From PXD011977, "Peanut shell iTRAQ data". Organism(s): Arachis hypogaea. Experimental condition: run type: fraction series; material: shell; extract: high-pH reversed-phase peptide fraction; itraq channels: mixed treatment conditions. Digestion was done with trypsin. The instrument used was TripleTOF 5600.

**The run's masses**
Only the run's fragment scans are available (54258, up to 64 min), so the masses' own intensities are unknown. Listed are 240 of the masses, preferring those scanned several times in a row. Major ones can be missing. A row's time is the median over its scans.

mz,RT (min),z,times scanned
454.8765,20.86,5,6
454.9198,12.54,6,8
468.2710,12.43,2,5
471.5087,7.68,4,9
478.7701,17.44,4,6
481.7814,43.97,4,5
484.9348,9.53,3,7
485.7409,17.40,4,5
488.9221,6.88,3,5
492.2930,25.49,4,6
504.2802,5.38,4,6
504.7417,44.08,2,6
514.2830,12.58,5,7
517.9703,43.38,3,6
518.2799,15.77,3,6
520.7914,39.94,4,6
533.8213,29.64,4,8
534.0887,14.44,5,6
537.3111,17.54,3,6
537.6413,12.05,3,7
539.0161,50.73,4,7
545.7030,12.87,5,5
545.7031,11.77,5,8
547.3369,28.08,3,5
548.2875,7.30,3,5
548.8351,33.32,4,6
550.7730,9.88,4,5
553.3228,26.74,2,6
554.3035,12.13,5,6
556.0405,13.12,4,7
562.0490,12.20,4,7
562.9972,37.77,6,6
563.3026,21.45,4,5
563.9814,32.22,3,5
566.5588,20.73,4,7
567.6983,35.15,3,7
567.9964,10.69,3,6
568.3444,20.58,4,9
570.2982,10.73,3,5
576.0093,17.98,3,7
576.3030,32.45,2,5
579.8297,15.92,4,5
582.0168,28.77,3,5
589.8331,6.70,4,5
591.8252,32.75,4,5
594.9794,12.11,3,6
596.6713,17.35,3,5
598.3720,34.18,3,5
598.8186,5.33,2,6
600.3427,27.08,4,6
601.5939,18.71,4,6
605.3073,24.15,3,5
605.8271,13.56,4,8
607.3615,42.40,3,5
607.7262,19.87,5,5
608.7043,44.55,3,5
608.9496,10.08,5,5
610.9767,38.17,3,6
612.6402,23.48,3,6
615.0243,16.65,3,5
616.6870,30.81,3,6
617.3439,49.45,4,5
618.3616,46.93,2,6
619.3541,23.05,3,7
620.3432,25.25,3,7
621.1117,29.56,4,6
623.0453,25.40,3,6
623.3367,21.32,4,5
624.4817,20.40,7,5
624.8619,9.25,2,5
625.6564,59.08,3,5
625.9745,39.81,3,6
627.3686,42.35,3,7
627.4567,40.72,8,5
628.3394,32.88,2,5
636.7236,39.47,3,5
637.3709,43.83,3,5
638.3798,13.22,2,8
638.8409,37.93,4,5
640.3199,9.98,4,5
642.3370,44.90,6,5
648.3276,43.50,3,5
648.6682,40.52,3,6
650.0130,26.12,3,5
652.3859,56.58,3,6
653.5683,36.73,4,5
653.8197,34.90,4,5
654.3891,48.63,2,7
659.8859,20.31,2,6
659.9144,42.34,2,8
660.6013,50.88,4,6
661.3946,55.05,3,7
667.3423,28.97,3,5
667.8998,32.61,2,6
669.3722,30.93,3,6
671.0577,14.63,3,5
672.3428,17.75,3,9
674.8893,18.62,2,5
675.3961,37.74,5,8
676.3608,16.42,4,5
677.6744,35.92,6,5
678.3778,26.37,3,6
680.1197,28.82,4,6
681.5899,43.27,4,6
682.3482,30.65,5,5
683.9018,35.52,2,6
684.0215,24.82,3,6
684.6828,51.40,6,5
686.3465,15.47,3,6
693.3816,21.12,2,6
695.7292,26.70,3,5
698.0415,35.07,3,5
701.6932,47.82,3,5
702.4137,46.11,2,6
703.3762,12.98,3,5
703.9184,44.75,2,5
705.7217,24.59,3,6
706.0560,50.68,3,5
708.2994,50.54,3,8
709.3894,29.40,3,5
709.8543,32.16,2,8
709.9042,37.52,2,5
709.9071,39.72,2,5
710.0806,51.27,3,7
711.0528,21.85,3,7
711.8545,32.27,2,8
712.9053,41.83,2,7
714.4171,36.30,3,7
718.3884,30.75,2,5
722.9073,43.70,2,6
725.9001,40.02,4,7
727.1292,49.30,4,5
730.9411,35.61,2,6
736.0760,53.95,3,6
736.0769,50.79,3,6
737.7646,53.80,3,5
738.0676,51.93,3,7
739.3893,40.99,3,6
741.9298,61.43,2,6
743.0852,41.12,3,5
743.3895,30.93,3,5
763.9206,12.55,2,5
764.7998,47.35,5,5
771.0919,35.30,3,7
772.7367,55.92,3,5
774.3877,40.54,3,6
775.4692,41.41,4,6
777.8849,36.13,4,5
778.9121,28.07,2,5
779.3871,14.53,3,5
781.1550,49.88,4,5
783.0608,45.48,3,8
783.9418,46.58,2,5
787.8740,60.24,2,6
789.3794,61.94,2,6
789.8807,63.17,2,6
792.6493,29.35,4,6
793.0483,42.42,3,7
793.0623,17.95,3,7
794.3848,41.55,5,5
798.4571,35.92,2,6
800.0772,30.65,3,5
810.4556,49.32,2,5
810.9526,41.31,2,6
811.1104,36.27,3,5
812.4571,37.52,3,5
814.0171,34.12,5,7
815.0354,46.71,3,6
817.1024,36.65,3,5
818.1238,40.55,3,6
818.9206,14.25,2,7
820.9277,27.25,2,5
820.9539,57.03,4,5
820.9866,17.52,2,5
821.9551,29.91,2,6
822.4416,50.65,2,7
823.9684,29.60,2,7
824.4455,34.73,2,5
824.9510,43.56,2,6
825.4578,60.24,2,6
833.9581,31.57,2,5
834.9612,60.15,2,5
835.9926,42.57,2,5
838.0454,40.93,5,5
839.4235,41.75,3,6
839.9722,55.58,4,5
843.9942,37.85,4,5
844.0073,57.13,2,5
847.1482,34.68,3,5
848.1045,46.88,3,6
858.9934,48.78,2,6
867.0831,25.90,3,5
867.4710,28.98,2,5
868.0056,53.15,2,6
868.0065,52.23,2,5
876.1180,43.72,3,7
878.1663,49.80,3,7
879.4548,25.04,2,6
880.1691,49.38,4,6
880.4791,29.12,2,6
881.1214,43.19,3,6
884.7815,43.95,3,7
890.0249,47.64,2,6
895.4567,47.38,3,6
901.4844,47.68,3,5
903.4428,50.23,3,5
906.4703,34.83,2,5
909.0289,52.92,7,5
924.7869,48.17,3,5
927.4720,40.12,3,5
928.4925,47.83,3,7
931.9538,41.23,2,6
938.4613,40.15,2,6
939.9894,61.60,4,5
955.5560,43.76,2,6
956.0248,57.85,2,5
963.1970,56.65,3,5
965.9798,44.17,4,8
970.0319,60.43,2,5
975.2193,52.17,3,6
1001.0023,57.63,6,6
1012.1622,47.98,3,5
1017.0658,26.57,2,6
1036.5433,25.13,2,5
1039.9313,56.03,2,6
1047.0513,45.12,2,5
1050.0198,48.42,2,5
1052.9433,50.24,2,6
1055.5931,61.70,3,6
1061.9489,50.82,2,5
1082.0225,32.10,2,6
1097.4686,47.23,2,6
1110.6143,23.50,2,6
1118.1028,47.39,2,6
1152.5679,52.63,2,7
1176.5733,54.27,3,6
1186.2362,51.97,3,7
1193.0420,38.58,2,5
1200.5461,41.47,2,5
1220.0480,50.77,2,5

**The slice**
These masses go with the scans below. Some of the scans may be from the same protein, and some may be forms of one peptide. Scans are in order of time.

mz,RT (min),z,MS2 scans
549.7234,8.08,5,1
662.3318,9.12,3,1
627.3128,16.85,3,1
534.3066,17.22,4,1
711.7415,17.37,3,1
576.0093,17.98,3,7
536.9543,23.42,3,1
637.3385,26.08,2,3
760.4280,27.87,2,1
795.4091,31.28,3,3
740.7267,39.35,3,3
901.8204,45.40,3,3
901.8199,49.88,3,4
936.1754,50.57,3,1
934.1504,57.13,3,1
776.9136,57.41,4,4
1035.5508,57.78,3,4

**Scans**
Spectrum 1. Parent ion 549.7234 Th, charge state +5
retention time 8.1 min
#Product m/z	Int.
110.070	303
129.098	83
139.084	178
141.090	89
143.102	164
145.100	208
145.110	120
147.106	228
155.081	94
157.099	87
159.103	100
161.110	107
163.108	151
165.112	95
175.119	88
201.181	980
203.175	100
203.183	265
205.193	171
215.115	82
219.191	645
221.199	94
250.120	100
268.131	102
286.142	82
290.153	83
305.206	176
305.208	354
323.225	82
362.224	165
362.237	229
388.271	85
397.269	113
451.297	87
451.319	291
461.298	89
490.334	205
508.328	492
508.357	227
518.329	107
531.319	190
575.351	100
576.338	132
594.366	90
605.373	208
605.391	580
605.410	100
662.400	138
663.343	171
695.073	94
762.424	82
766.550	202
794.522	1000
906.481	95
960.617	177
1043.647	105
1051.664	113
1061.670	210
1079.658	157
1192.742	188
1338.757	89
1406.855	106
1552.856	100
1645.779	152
Peptide matches:
1. (itraq8)-GK(itraq8)PSTLVDK(itraq8)DEGPGK(itraq8) | fairly confident
Protein: Acetoacetyl-coenzyme A thiolase (ACAT, A0A0R4UZT6)
Explained peaks: 451.319 y1, 508.328 y2, 605.391 y3, 662.400 y4, 906.481 y6, 1338.757 y7, 1552.856 y9, 362.237 b1, 794.522 b2, 1079.658 b5, 1192.742 b6, 1406.855 b8, 695.073 b11³⁺, 960.617 b4-H2O, 1061.670 b5-H2O, 531.319 b5-H2O²⁺, 766.550 a2, 1051.664 a5, 762.424 int VDK(itraq8)D

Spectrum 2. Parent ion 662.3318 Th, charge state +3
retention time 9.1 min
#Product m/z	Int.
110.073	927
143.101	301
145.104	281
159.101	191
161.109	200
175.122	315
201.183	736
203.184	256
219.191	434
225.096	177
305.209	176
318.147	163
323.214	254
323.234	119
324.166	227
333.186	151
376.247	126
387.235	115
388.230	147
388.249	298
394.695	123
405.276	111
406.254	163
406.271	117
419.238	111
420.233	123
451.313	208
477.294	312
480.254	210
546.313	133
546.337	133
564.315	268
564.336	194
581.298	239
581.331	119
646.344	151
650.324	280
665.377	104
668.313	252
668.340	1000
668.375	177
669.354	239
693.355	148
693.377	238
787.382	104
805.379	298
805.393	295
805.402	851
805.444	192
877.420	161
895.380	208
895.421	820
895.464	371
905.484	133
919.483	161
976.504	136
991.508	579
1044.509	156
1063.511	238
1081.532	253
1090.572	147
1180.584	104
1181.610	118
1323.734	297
Peptide matches:
1. (itraq8)-TASESDVSVHSTFASR | confident
Protein: Glutamate decarboxylase (Ahy_A03g011260, A0A445DQ85)
Explained peaks: 175.122 y1, 333.186 y3, 480.254 y4, 581.298 y5, 668.340 y6, 805.393 y7, 991.508 y9, 1090.572 y10, 406.254 b1, 477.294 b2, 564.336 b3, 693.377 b4, 895.421 b6, 1081.532 b8, 1180.584 b9, 650.324 y6-H2O, 787.382 y7-H2O, 394.695 y7-NH3²⁺, 546.313 b3-H2O, 877.420 b6-H2O, 976.504 b7-H2O, 1063.511 b8-H2O, 665.377 a4, 225.096 int HS, 324.166 int SVH, 110.073 immonium H

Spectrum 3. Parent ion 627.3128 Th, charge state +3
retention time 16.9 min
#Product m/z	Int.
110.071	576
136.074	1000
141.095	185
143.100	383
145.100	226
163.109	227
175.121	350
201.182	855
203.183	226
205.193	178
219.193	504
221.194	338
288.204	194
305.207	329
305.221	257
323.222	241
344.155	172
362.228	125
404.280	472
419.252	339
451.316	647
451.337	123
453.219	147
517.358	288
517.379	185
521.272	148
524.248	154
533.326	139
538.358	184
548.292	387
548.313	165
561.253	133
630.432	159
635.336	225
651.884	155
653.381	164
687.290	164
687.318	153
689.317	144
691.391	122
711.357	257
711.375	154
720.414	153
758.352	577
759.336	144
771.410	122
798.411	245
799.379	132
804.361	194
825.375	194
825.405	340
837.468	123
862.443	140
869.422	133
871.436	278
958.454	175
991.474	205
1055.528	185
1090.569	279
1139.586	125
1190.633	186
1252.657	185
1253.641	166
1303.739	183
Peptide matches:
1. (itraq8)-NEYNPSIAYAYDR | confident
Protein: Kinesin motor domain-containing protein (Ahy_B06g080121, A0A444YH50)
Explained peaks: 175.121 y1, 524.248 y4, 687.318 y5, 344.155 y5²⁺, 758.352 y6, 871.436 y7, 958.454 y8, 1055.528 y9, 419.252 b1, 548.292 b2, 711.357 b3, 825.405 b4, 991.474 b6-H2O, 136.074 immonium Y

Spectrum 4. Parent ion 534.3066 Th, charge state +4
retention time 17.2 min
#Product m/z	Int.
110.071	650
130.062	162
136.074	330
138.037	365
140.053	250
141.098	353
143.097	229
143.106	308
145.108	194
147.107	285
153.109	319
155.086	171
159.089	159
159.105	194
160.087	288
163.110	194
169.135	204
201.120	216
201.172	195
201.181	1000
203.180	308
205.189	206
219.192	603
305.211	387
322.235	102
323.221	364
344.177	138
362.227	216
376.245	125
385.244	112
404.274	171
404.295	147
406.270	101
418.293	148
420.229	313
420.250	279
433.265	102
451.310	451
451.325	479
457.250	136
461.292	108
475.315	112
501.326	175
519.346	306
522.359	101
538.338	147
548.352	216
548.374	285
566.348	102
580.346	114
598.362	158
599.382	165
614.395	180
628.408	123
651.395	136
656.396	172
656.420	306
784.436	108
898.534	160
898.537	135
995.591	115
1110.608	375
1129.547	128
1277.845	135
Peptide matches:
1. (itraq8)-LTHIEPDISTAAEK(itraq8) selected as M+1 | confident
Protein: 65-kDa microtubule-associated protein (Ahy_A10g046779, A0A445B0I2)
Explained peaks: 451.325 y1, 651.395 y3, 418.293 b1, 519.346 b2, 656.396 b3, 385.244 b4²⁺, 898.534 b5, 995.591 b6, 1110.608 b7, 501.326 b2-H2O, 376.245 b4-H2O²⁺, 628.408 a3, 110.071 immonium H, 305.211 cleaved tag

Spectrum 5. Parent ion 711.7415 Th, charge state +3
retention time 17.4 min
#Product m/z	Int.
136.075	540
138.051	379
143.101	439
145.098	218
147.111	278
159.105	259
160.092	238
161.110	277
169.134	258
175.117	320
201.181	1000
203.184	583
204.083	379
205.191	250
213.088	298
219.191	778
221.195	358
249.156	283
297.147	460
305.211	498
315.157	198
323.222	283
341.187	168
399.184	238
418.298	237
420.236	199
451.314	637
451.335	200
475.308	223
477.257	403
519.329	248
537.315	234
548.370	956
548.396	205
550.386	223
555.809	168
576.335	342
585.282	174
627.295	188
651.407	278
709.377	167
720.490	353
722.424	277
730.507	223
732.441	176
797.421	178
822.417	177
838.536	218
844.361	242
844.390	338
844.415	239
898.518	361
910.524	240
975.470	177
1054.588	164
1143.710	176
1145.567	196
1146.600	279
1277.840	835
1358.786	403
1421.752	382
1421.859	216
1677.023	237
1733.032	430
Peptide matches:
1. (itraq8)-LTHIEPDISTAAEK(itraq8) | fairly confident
Protein: 65-kDa microtubule-associated protein (Ahy_A10g046779, A0A445B0I2)
Explained peaks: 451.314 y1, 651.407 y3, 722.424 y4, 910.524 y6, 418.298 b1, 898.518 b5, 555.809 b7²⁺, 305.211 cleaved tag

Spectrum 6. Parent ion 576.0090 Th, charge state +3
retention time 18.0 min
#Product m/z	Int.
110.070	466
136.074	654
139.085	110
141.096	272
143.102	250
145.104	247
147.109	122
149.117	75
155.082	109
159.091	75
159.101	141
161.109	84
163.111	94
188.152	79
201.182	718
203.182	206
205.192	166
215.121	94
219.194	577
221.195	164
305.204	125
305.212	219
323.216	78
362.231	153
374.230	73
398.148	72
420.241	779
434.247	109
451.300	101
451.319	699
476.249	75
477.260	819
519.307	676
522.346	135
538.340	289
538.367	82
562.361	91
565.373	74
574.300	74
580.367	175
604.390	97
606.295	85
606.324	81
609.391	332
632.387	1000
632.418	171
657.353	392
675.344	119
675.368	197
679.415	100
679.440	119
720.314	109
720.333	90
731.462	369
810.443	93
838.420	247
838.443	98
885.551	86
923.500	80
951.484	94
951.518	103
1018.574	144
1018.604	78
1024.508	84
Peptide matches:
1. (itraq8)-DVLVATDVASK(itraq8) | confident
Protein: RNA helicase (Ahy_A05g021894, A0A445CYT6)
Explained peaks: 451.319 y1, 609.391 y3, 420.241 b1, 519.307 b2, 632.387 b3, 731.462 b4, 1018.574 b7, 604.390 a3, 305.212 cleaved tag

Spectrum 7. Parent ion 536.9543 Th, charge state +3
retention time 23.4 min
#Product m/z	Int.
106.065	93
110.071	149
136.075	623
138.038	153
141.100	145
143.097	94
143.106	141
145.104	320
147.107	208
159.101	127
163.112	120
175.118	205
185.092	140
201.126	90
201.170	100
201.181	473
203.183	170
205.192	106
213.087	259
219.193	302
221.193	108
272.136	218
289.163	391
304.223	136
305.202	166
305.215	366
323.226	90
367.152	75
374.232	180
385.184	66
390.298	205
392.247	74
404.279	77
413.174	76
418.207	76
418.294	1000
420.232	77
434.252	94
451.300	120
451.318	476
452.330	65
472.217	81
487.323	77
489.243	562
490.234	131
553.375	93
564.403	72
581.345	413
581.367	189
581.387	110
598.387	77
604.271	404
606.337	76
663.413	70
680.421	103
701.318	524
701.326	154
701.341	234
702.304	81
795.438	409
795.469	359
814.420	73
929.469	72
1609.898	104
Peptide matches:
1. (itraq8)-IYVDLPDAENR | confident
Protein: AAA+ ATPase domain-containing protein (Ahy_B03g067840, A0A445A7U7)
Explained peaks: 175.118 y1, 289.163 y2, 418.207 y3, 489.243 y4, 604.271 y5, 701.318 y6, 814.420 y7, 418.294 b1, 581.367 b2, 680.421 b3, 795.469 b4, 272.136 y2-NH3, 472.217 y4-NH3, 390.298 a1, 553.375 a2, 185.092 int PD-CO, 213.087 int PD, 136.075 immonium Y, 305.215 cleaved tag

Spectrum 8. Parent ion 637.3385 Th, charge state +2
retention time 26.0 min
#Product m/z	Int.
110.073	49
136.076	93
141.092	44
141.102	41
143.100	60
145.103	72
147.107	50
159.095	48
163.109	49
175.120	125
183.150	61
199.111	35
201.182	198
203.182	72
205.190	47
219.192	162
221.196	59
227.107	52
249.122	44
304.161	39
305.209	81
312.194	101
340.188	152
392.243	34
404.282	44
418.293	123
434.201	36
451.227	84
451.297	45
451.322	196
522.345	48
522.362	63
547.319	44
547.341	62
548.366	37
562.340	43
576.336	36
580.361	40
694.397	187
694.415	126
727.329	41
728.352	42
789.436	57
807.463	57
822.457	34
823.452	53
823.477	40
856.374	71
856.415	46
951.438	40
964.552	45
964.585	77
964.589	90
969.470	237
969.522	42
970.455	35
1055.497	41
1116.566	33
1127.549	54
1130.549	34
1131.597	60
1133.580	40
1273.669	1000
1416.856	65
Peptide matches:
1. (itraq8)-LEFEFER | fairly confident
Protein: mitogen-activated protein kinase (Ahy_B03g062398, A0A444ZU22)
Explained peaks: 175.120 y1, 304.161 y2, 451.227 y3, 727.329 y5, 856.374 y6, 418.293 b1, 547.341 b2, 694.415 b3, 823.452 b4, 434.201 y3-NH3, 1273.669 prec

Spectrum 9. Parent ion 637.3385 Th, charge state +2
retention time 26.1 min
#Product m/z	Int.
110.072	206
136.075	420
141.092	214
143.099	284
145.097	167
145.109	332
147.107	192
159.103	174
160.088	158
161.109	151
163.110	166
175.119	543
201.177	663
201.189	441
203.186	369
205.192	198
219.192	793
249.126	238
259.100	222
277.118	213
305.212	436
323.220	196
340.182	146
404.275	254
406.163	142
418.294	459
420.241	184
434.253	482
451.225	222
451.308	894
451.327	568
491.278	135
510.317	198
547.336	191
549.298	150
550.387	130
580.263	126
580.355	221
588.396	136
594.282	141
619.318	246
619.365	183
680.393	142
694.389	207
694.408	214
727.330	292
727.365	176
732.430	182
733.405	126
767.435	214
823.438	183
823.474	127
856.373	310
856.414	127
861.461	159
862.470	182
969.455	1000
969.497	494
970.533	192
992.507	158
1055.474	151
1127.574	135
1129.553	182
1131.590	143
The same precursor as scan 8 and at about the same time. The peaks in common include that scan's b1, b2, b3, b4, y1, y3, y5 and y6.
Peptide matches:
1. (itraq8)-LEFEFER | confident
Protein: mitogen-activated protein kinase (Ahy_B03g062398, A0A444ZU22)
Explained peaks: 175.119 y1, 451.225 y3, 580.263 y4, 727.330 y5, 856.373 y6, 418.294 b1, 547.336 b2, 694.408 b3, 823.438 b4, 970.533 b5, 305.212 cleaved tag

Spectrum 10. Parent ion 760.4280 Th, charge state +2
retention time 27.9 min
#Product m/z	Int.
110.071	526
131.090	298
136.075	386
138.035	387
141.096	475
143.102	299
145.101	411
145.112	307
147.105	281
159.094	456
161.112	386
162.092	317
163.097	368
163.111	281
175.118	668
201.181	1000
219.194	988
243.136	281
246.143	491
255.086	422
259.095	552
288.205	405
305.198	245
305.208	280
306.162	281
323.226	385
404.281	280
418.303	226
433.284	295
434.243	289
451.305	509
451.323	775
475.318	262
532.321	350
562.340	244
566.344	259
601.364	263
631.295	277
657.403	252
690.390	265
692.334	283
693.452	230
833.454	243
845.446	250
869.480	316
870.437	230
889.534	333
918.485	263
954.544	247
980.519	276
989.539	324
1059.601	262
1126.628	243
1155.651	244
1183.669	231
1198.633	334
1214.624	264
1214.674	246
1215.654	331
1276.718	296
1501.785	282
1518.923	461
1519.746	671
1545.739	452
Peptide matches:
1. (itraq8)-QQLEDALELR selected as M+1 | leaning
Protein: Kinesin motor domain-containing protein (Ahy_B06g080121, A0A444YH50), if the peptide is right
Explained peaks: 175.118 y1, 288.205 y2, 601.364 y5, 845.446 y7, 918.485 b5, 989.539 b6, 1214.624 b8-NH3

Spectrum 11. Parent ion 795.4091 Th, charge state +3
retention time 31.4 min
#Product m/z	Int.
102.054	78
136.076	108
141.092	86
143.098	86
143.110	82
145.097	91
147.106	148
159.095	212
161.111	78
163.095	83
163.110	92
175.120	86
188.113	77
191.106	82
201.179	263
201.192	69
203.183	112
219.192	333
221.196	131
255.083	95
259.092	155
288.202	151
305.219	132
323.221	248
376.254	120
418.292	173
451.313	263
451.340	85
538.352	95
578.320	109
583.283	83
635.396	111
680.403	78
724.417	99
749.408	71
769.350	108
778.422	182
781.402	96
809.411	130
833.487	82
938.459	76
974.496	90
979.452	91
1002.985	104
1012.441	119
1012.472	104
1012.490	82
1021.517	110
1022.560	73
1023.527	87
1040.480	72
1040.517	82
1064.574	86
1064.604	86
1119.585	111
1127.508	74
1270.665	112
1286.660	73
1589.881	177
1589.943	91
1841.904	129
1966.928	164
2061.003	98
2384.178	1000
Peptide matches: none found

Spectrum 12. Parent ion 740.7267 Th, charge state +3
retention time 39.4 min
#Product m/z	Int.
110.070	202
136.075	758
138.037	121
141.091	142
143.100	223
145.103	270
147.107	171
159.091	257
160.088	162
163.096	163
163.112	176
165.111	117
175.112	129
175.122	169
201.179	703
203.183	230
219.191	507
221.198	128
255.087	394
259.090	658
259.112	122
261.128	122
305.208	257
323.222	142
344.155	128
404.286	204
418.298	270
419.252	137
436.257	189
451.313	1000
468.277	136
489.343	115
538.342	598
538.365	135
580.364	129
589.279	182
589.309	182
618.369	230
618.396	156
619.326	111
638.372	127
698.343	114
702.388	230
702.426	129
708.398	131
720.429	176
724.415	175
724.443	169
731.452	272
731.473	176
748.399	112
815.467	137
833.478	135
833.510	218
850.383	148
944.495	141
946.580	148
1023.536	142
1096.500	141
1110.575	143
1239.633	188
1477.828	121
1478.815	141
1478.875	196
Peptide matches:
1. (itraq8)-LAELYESEEQWSK(itraq8) | confident
Protein: COP9 signalosome complex subunit 4 (Ahy_A05g024316, A0A444Z4W5)
Explained peaks: 451.313 y1, 538.342 y2, 724.443 y3, 1110.575 y6, 418.298 b1, 489.343 b2, 618.369 b3, 731.452 b4, 1239.633 b8, 136.075 immonium Y, 159.091 immonium W, 305.208 cleaved tag

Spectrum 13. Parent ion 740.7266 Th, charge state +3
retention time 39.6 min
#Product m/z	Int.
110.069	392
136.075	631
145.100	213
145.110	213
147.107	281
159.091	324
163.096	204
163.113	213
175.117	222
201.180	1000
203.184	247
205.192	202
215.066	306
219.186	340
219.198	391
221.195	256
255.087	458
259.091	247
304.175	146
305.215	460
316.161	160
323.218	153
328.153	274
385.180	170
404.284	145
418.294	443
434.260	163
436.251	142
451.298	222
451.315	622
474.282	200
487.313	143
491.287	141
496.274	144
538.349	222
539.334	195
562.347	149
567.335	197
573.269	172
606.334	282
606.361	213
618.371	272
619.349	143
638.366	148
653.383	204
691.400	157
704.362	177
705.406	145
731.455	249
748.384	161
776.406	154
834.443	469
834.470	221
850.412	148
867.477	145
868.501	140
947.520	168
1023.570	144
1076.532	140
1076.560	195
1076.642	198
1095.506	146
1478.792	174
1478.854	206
The same precursor as scan 12 and at about the same time. Shared peaks include scan 12's b1, b3, b4, y1 and y2.
Peptide matches:
1. (itraq8)-LAELYESEEQWSK(itraq8) | confident
Protein: COP9 signalosome complex subunit 4 (Ahy_A05g024316, A0A444Z4W5)
Explained peaks: 451.315 y1, 538.349 y2, 418.294 b1, 618.371 b3, 731.455 b4, 834.470 y4-H2O, 136.075 immonium Y, 159.091 immonium W

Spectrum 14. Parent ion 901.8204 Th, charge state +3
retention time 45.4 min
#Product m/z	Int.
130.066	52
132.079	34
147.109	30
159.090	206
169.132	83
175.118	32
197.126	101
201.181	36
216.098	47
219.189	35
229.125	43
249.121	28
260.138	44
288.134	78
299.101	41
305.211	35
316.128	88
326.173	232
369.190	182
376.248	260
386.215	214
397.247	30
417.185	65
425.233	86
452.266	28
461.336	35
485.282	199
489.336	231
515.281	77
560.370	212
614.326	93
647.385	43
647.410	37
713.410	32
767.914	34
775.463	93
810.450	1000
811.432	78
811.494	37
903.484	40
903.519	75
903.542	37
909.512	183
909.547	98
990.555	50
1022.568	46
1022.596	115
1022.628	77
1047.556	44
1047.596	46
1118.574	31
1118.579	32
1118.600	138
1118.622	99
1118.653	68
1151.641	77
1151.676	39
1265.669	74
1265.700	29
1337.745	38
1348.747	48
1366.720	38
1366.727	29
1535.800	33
Peptide matches:
1. (itraq8)-AIASQQSGAFTWEIVPVEVPGGR | confident
Protein: Acetoacetyl-coenzyme A thiolase (ACAT, A0A0R4UZT6)
Explained peaks: 175.118 y1, 386.215 y4, 485.282 y5, 614.326 y6, 810.450 y8, 909.512 y9, 1022.596 y10, 1151.641 y11, 376.248 b1, 489.336 b2, 560.370 b3, 647.410 b4, 775.463 b5, 903.519 b6, 990.555 b7, 1047.556 b8, 1118.600 b9, 1265.669 b10, 1366.727 b11, 369.190 y4-NH3, 1535.800 b12-NH3, 461.336 a2, 216.098 int SQ, 249.121 int FT, 260.138 int TW-CO, 288.134 int TW, 316.128 int WE, 326.173 int PVE, 159.090 immonium W, 305.211 cleaved tag

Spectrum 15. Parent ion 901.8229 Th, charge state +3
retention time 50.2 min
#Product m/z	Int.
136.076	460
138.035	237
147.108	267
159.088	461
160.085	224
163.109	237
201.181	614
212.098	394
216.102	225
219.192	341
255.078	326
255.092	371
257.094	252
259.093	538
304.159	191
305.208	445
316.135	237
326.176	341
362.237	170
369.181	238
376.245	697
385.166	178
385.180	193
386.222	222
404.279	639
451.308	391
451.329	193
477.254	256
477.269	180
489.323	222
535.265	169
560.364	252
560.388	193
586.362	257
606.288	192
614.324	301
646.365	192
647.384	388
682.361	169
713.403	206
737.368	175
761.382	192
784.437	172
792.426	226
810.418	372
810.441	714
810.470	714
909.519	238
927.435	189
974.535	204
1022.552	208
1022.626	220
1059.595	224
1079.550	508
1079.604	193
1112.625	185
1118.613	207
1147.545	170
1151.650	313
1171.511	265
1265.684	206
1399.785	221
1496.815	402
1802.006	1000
The same precursor as scan 14, but 5 min later. Recurring here: that scan's b1, b3, b9, b10, y6, y8, y9 and y11.
Peptide matches:
1. (itraq8)-AIASQQSGAFTWEIVPVEVPGGR | fairly confident
Protein: Acetoacetyl-coenzyme A thiolase (ACAT, A0A0R4UZT6)
Explained peaks: 614.324 y6, 713.403 y7, 810.441 y8, 909.519 y9, 1151.650 y11, 376.245 b1, 560.364 b3, 1118.613 b9, 1265.684 b10, 369.181 y4-NH3, 792.426 y8-H2O

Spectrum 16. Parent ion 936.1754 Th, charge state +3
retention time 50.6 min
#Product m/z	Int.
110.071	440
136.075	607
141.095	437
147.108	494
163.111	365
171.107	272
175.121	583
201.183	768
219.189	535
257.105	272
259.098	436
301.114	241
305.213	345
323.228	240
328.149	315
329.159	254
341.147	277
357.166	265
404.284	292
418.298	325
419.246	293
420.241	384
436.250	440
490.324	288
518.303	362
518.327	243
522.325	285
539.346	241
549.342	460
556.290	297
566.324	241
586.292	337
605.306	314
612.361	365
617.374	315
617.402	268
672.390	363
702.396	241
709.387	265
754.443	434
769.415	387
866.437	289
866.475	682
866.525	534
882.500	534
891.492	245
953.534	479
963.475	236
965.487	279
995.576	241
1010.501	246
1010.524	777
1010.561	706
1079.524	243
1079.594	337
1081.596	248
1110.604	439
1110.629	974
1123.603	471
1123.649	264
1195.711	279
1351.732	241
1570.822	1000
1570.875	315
Peptide matches:
1. (itraq8)-NVVHQLDLMTDLLGSPPPESIAR | confident
Protein: mitogen-activated protein kinase (Ahy_B03g062398, A0A444ZU22)
Explained peaks: 175.121 y1, 769.415 y7, 866.475 y8, 1010.524 y10, 1123.603 y11, 1351.732 y13, 518.327 b2, 617.402 b3, 754.443 b4, 882.500 b5, 995.576 b6, 1110.629 b7, 612.361 b8²⁺, 1570.822 b11, 1010.561 b16-H2O²⁺, 490.324 a2, 110.071 immonium H, 305.213 cleaved tag

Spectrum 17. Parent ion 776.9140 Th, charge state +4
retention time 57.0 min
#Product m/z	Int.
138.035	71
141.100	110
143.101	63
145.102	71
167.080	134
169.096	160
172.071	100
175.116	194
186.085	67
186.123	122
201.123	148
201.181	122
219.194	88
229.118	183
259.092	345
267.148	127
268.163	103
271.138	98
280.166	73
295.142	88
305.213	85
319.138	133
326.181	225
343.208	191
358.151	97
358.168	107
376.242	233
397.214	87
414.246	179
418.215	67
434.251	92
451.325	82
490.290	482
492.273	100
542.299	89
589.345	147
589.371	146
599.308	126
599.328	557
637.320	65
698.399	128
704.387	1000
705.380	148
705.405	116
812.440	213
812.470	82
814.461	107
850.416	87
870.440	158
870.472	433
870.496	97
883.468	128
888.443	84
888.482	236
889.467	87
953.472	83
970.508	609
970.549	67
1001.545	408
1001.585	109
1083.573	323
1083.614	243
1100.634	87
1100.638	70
Peptide matches:
1. (itraq8)-ANVDPSLVEEVFFGNVISANVGQAPAR | confident
Protein: Acetoacetyl-coenzyme A thiolase (ACAT, A0A0R4UZT6)
Explained peaks: 175.116 y1, 343.208 y3, 414.246 y4, 542.299 y5, 599.328 y6, 698.399 y7, 812.440 y8, 883.468 y9, 970.508 y10, 1083.573 y11, 490.290 b2, 589.371 b3, 704.387 b4, 888.482 b6, 1001.545 b7, 1100.634 b8, 326.181 y3-NH3, 397.214 y4-NH3, 953.472 y10-NH3, 870.472 b6-H2O, 1083.614 b8-NH3, 141.100 int AP-CO, 169.096 int AP, 172.071 int GN, 186.085 int AN, 201.123 int SL, 229.118 int VE, 259.092 int EE, 267.148 int FF-CO, 271.138 int GNV, 295.142 int FF, 319.138 int FGN, 305.213 cleaved tag

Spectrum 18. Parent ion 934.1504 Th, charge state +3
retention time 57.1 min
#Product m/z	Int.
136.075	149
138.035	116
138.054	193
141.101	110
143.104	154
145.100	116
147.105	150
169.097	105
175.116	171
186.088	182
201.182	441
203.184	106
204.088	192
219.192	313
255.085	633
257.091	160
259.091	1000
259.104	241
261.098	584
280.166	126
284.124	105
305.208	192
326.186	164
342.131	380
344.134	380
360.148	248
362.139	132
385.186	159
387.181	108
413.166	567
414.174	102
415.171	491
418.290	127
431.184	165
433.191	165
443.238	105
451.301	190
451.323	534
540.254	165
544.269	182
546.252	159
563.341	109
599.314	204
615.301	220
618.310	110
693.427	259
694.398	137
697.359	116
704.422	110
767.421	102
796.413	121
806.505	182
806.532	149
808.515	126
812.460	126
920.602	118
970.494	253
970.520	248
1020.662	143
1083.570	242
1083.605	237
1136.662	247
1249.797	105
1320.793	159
Relative to scan 17, this peptide measures about 304.20 Da lighter. Shared peaks include that scan's y1 and y10. Moved by the same mass: scan 17's b2 to 186.088, b7 to 697.359.
Peptide matches:
1. ANVDPSLVEEVFFGNVISANVGQAPAR | tentative
Protein: Acetoacetyl-coenzyme A thiolase (ACAT, A0A0R4UZT6), if the peptide is right
Explained peaks: 175.116 y1, 970.494 y10, 1083.605 y11, 186.088 b2, 697.359 b7, 796.413 b8, 326.186 y3-NH3

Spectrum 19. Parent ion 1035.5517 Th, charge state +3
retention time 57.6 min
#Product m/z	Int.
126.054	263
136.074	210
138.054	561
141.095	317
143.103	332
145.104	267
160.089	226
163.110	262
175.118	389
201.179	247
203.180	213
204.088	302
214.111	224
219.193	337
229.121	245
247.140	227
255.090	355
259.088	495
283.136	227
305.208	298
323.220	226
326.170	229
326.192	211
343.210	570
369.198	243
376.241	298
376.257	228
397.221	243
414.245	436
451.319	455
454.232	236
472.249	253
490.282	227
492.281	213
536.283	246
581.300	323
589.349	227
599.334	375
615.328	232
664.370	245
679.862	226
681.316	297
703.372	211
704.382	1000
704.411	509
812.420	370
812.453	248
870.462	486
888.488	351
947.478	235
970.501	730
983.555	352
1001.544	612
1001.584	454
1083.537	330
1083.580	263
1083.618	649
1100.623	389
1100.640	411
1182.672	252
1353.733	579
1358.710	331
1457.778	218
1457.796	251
Same neutral mass as scan 17, at another charge. Recurring here: scan 17's b8, y1, y3, y4, y6, y8, y10 and y11.
Peptide matches:
1. (itraq8)-ANVDPSLVEEVFFGNVISANVGQAPAR | confident
Protein: Acetoacetyl-coenzyme A thiolase (ACAT, A0A0R4UZT6)
Explained peaks: 175.118 y1, 343.210 y3, 414.245 y4, 599.334 y6, 812.453 y8, 970.501 y10, 1083.580 y11, 1182.672 y12, 1353.733 y14, 376.257 b1, 704.382 b4, 888.488 b6, 1001.544 b7, 1100.623 b8, 1358.710 b10, 1457.778 b11, 397.221 y4-NH3, 870.462 b6-H2O, 983.555 b7-H2O

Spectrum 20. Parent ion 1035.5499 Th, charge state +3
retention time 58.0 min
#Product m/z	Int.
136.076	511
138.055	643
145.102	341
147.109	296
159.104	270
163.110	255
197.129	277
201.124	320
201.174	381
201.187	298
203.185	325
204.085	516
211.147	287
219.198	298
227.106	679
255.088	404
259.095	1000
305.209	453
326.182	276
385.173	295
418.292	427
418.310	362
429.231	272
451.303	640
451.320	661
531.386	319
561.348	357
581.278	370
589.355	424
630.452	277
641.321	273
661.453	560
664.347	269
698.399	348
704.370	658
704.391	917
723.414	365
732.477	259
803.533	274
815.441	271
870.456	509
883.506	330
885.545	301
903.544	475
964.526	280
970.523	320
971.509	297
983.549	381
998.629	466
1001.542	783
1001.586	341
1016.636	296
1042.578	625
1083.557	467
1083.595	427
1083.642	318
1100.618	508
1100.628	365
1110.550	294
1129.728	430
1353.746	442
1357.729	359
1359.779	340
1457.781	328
Same neutral mass as scan 17, at another charge. Shared peaks include scan 17's b4, b8, y7, y10 and y11.
Peptide matches:
1. (itraq8)-ANVDPSLVEEVFFGNVISANVGQAPAR | fairly confident
Protein: Acetoacetyl-coenzyme A thiolase (ACAT, A0A0R4UZT6)
Explained peaks: 698.399 y7, 970.523 y10, 1083.595 y11, 1353.746 y14, 589.355 b3, 704.391 b4, 1100.628 b8, 1457.781 b11, 326.182 y3-NH3, 815.441 y16-H2O²⁺, 870.456 b6-H2O, 983.549 b7-H2O

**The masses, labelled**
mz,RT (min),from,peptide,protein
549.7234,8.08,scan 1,(itraq8)-GK(itraq8)PSTLVDK(itraq8)DEGPGK(itraq8),ACAT
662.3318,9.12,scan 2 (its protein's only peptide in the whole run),(itraq8)-TASESDVSVHSTFASR,Glutamate decarboxylase (A0A445DQ85) (rests on one peptide)
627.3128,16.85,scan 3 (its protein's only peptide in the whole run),(itraq8)-NEYNPSIAYAYDR,Kinesin motor domain-containing protein (A0A444YH50) (rests on one peptide)
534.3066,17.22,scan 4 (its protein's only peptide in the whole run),(itraq8)-LTHIEPDISTAAEK(itraq8) selected as M+1,65-kDa microtubule-associated protein (A0A445B0I2) (rests on one peptide)
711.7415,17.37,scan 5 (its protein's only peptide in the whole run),(itraq8)-LTHIEPDISTAAEK(itraq8),65-kDa microtubule-associated protein (A0A445B0I2) (rests on one peptide)
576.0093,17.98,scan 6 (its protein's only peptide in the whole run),(itraq8)-DVLVATDVASK(itraq8),RNA helicase (A0A445CYT6) (rests on one peptide)
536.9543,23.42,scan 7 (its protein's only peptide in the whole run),(itraq8)-IYVDLPDAENR,AAA+ ATPase domain-containing protein (A0A445A7U7) (rests on one peptide)
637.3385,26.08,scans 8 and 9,(itraq8)-LEFEFER,mitogen-activated protein kinase (A0A444ZU22)
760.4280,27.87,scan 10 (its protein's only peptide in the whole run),(itraq8)-QQLEDALELR selected as M+1 (uncertain),"Kinesin motor domain-containing protein (A0A444YH50), if the peptide is right (rests on one peptide)"
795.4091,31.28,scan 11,no label,-
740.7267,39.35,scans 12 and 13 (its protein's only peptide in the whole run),(itraq8)-LAELYESEEQWSK(itraq8),COP9 signalosome complex subunit 4 (A0A444Z4W5) (rests on one peptide)
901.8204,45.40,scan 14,(itraq8)-AIASQQSGAFTWEIVPVEVPGGR,ACAT
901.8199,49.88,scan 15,(itraq8)-AIASQQSGAFTWEIVPVEVPGGR,ACAT
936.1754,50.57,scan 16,(itraq8)-NVVHQLDLMTDLLGSPPPESIAR,mitogen-activated protein kinase (A0A444ZU22)
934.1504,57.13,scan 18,ANVDPSLVEEVFFGNVISANVGQAPAR (uncertain),"ACAT, if the peptide is right"
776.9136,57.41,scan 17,(itraq8)-ANVDPSLVEEVFFGNVISANVGQAPAR,ACAT
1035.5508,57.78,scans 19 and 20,(itraq8)-ANVDPSLVEEVFFGNVISANVGQAPAR,ACAT

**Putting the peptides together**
- Scans 1, 14, 15, 17, 19 and 20: 3 peptides of Acetoacetyl-coenzyme A thiolase (ACAT, A0A0R4UZT6). These scans cover residues 51-77 and 196-233 of its 404 residues. Scan 18 may belong here too.
- Scans 8, 9 and 16: 2 peptides of mitogen-activated protein kinase (Ahy_B03g062398, A0A444ZU22). These scans cover residues 348-370 and 447-453 of its 623 residues.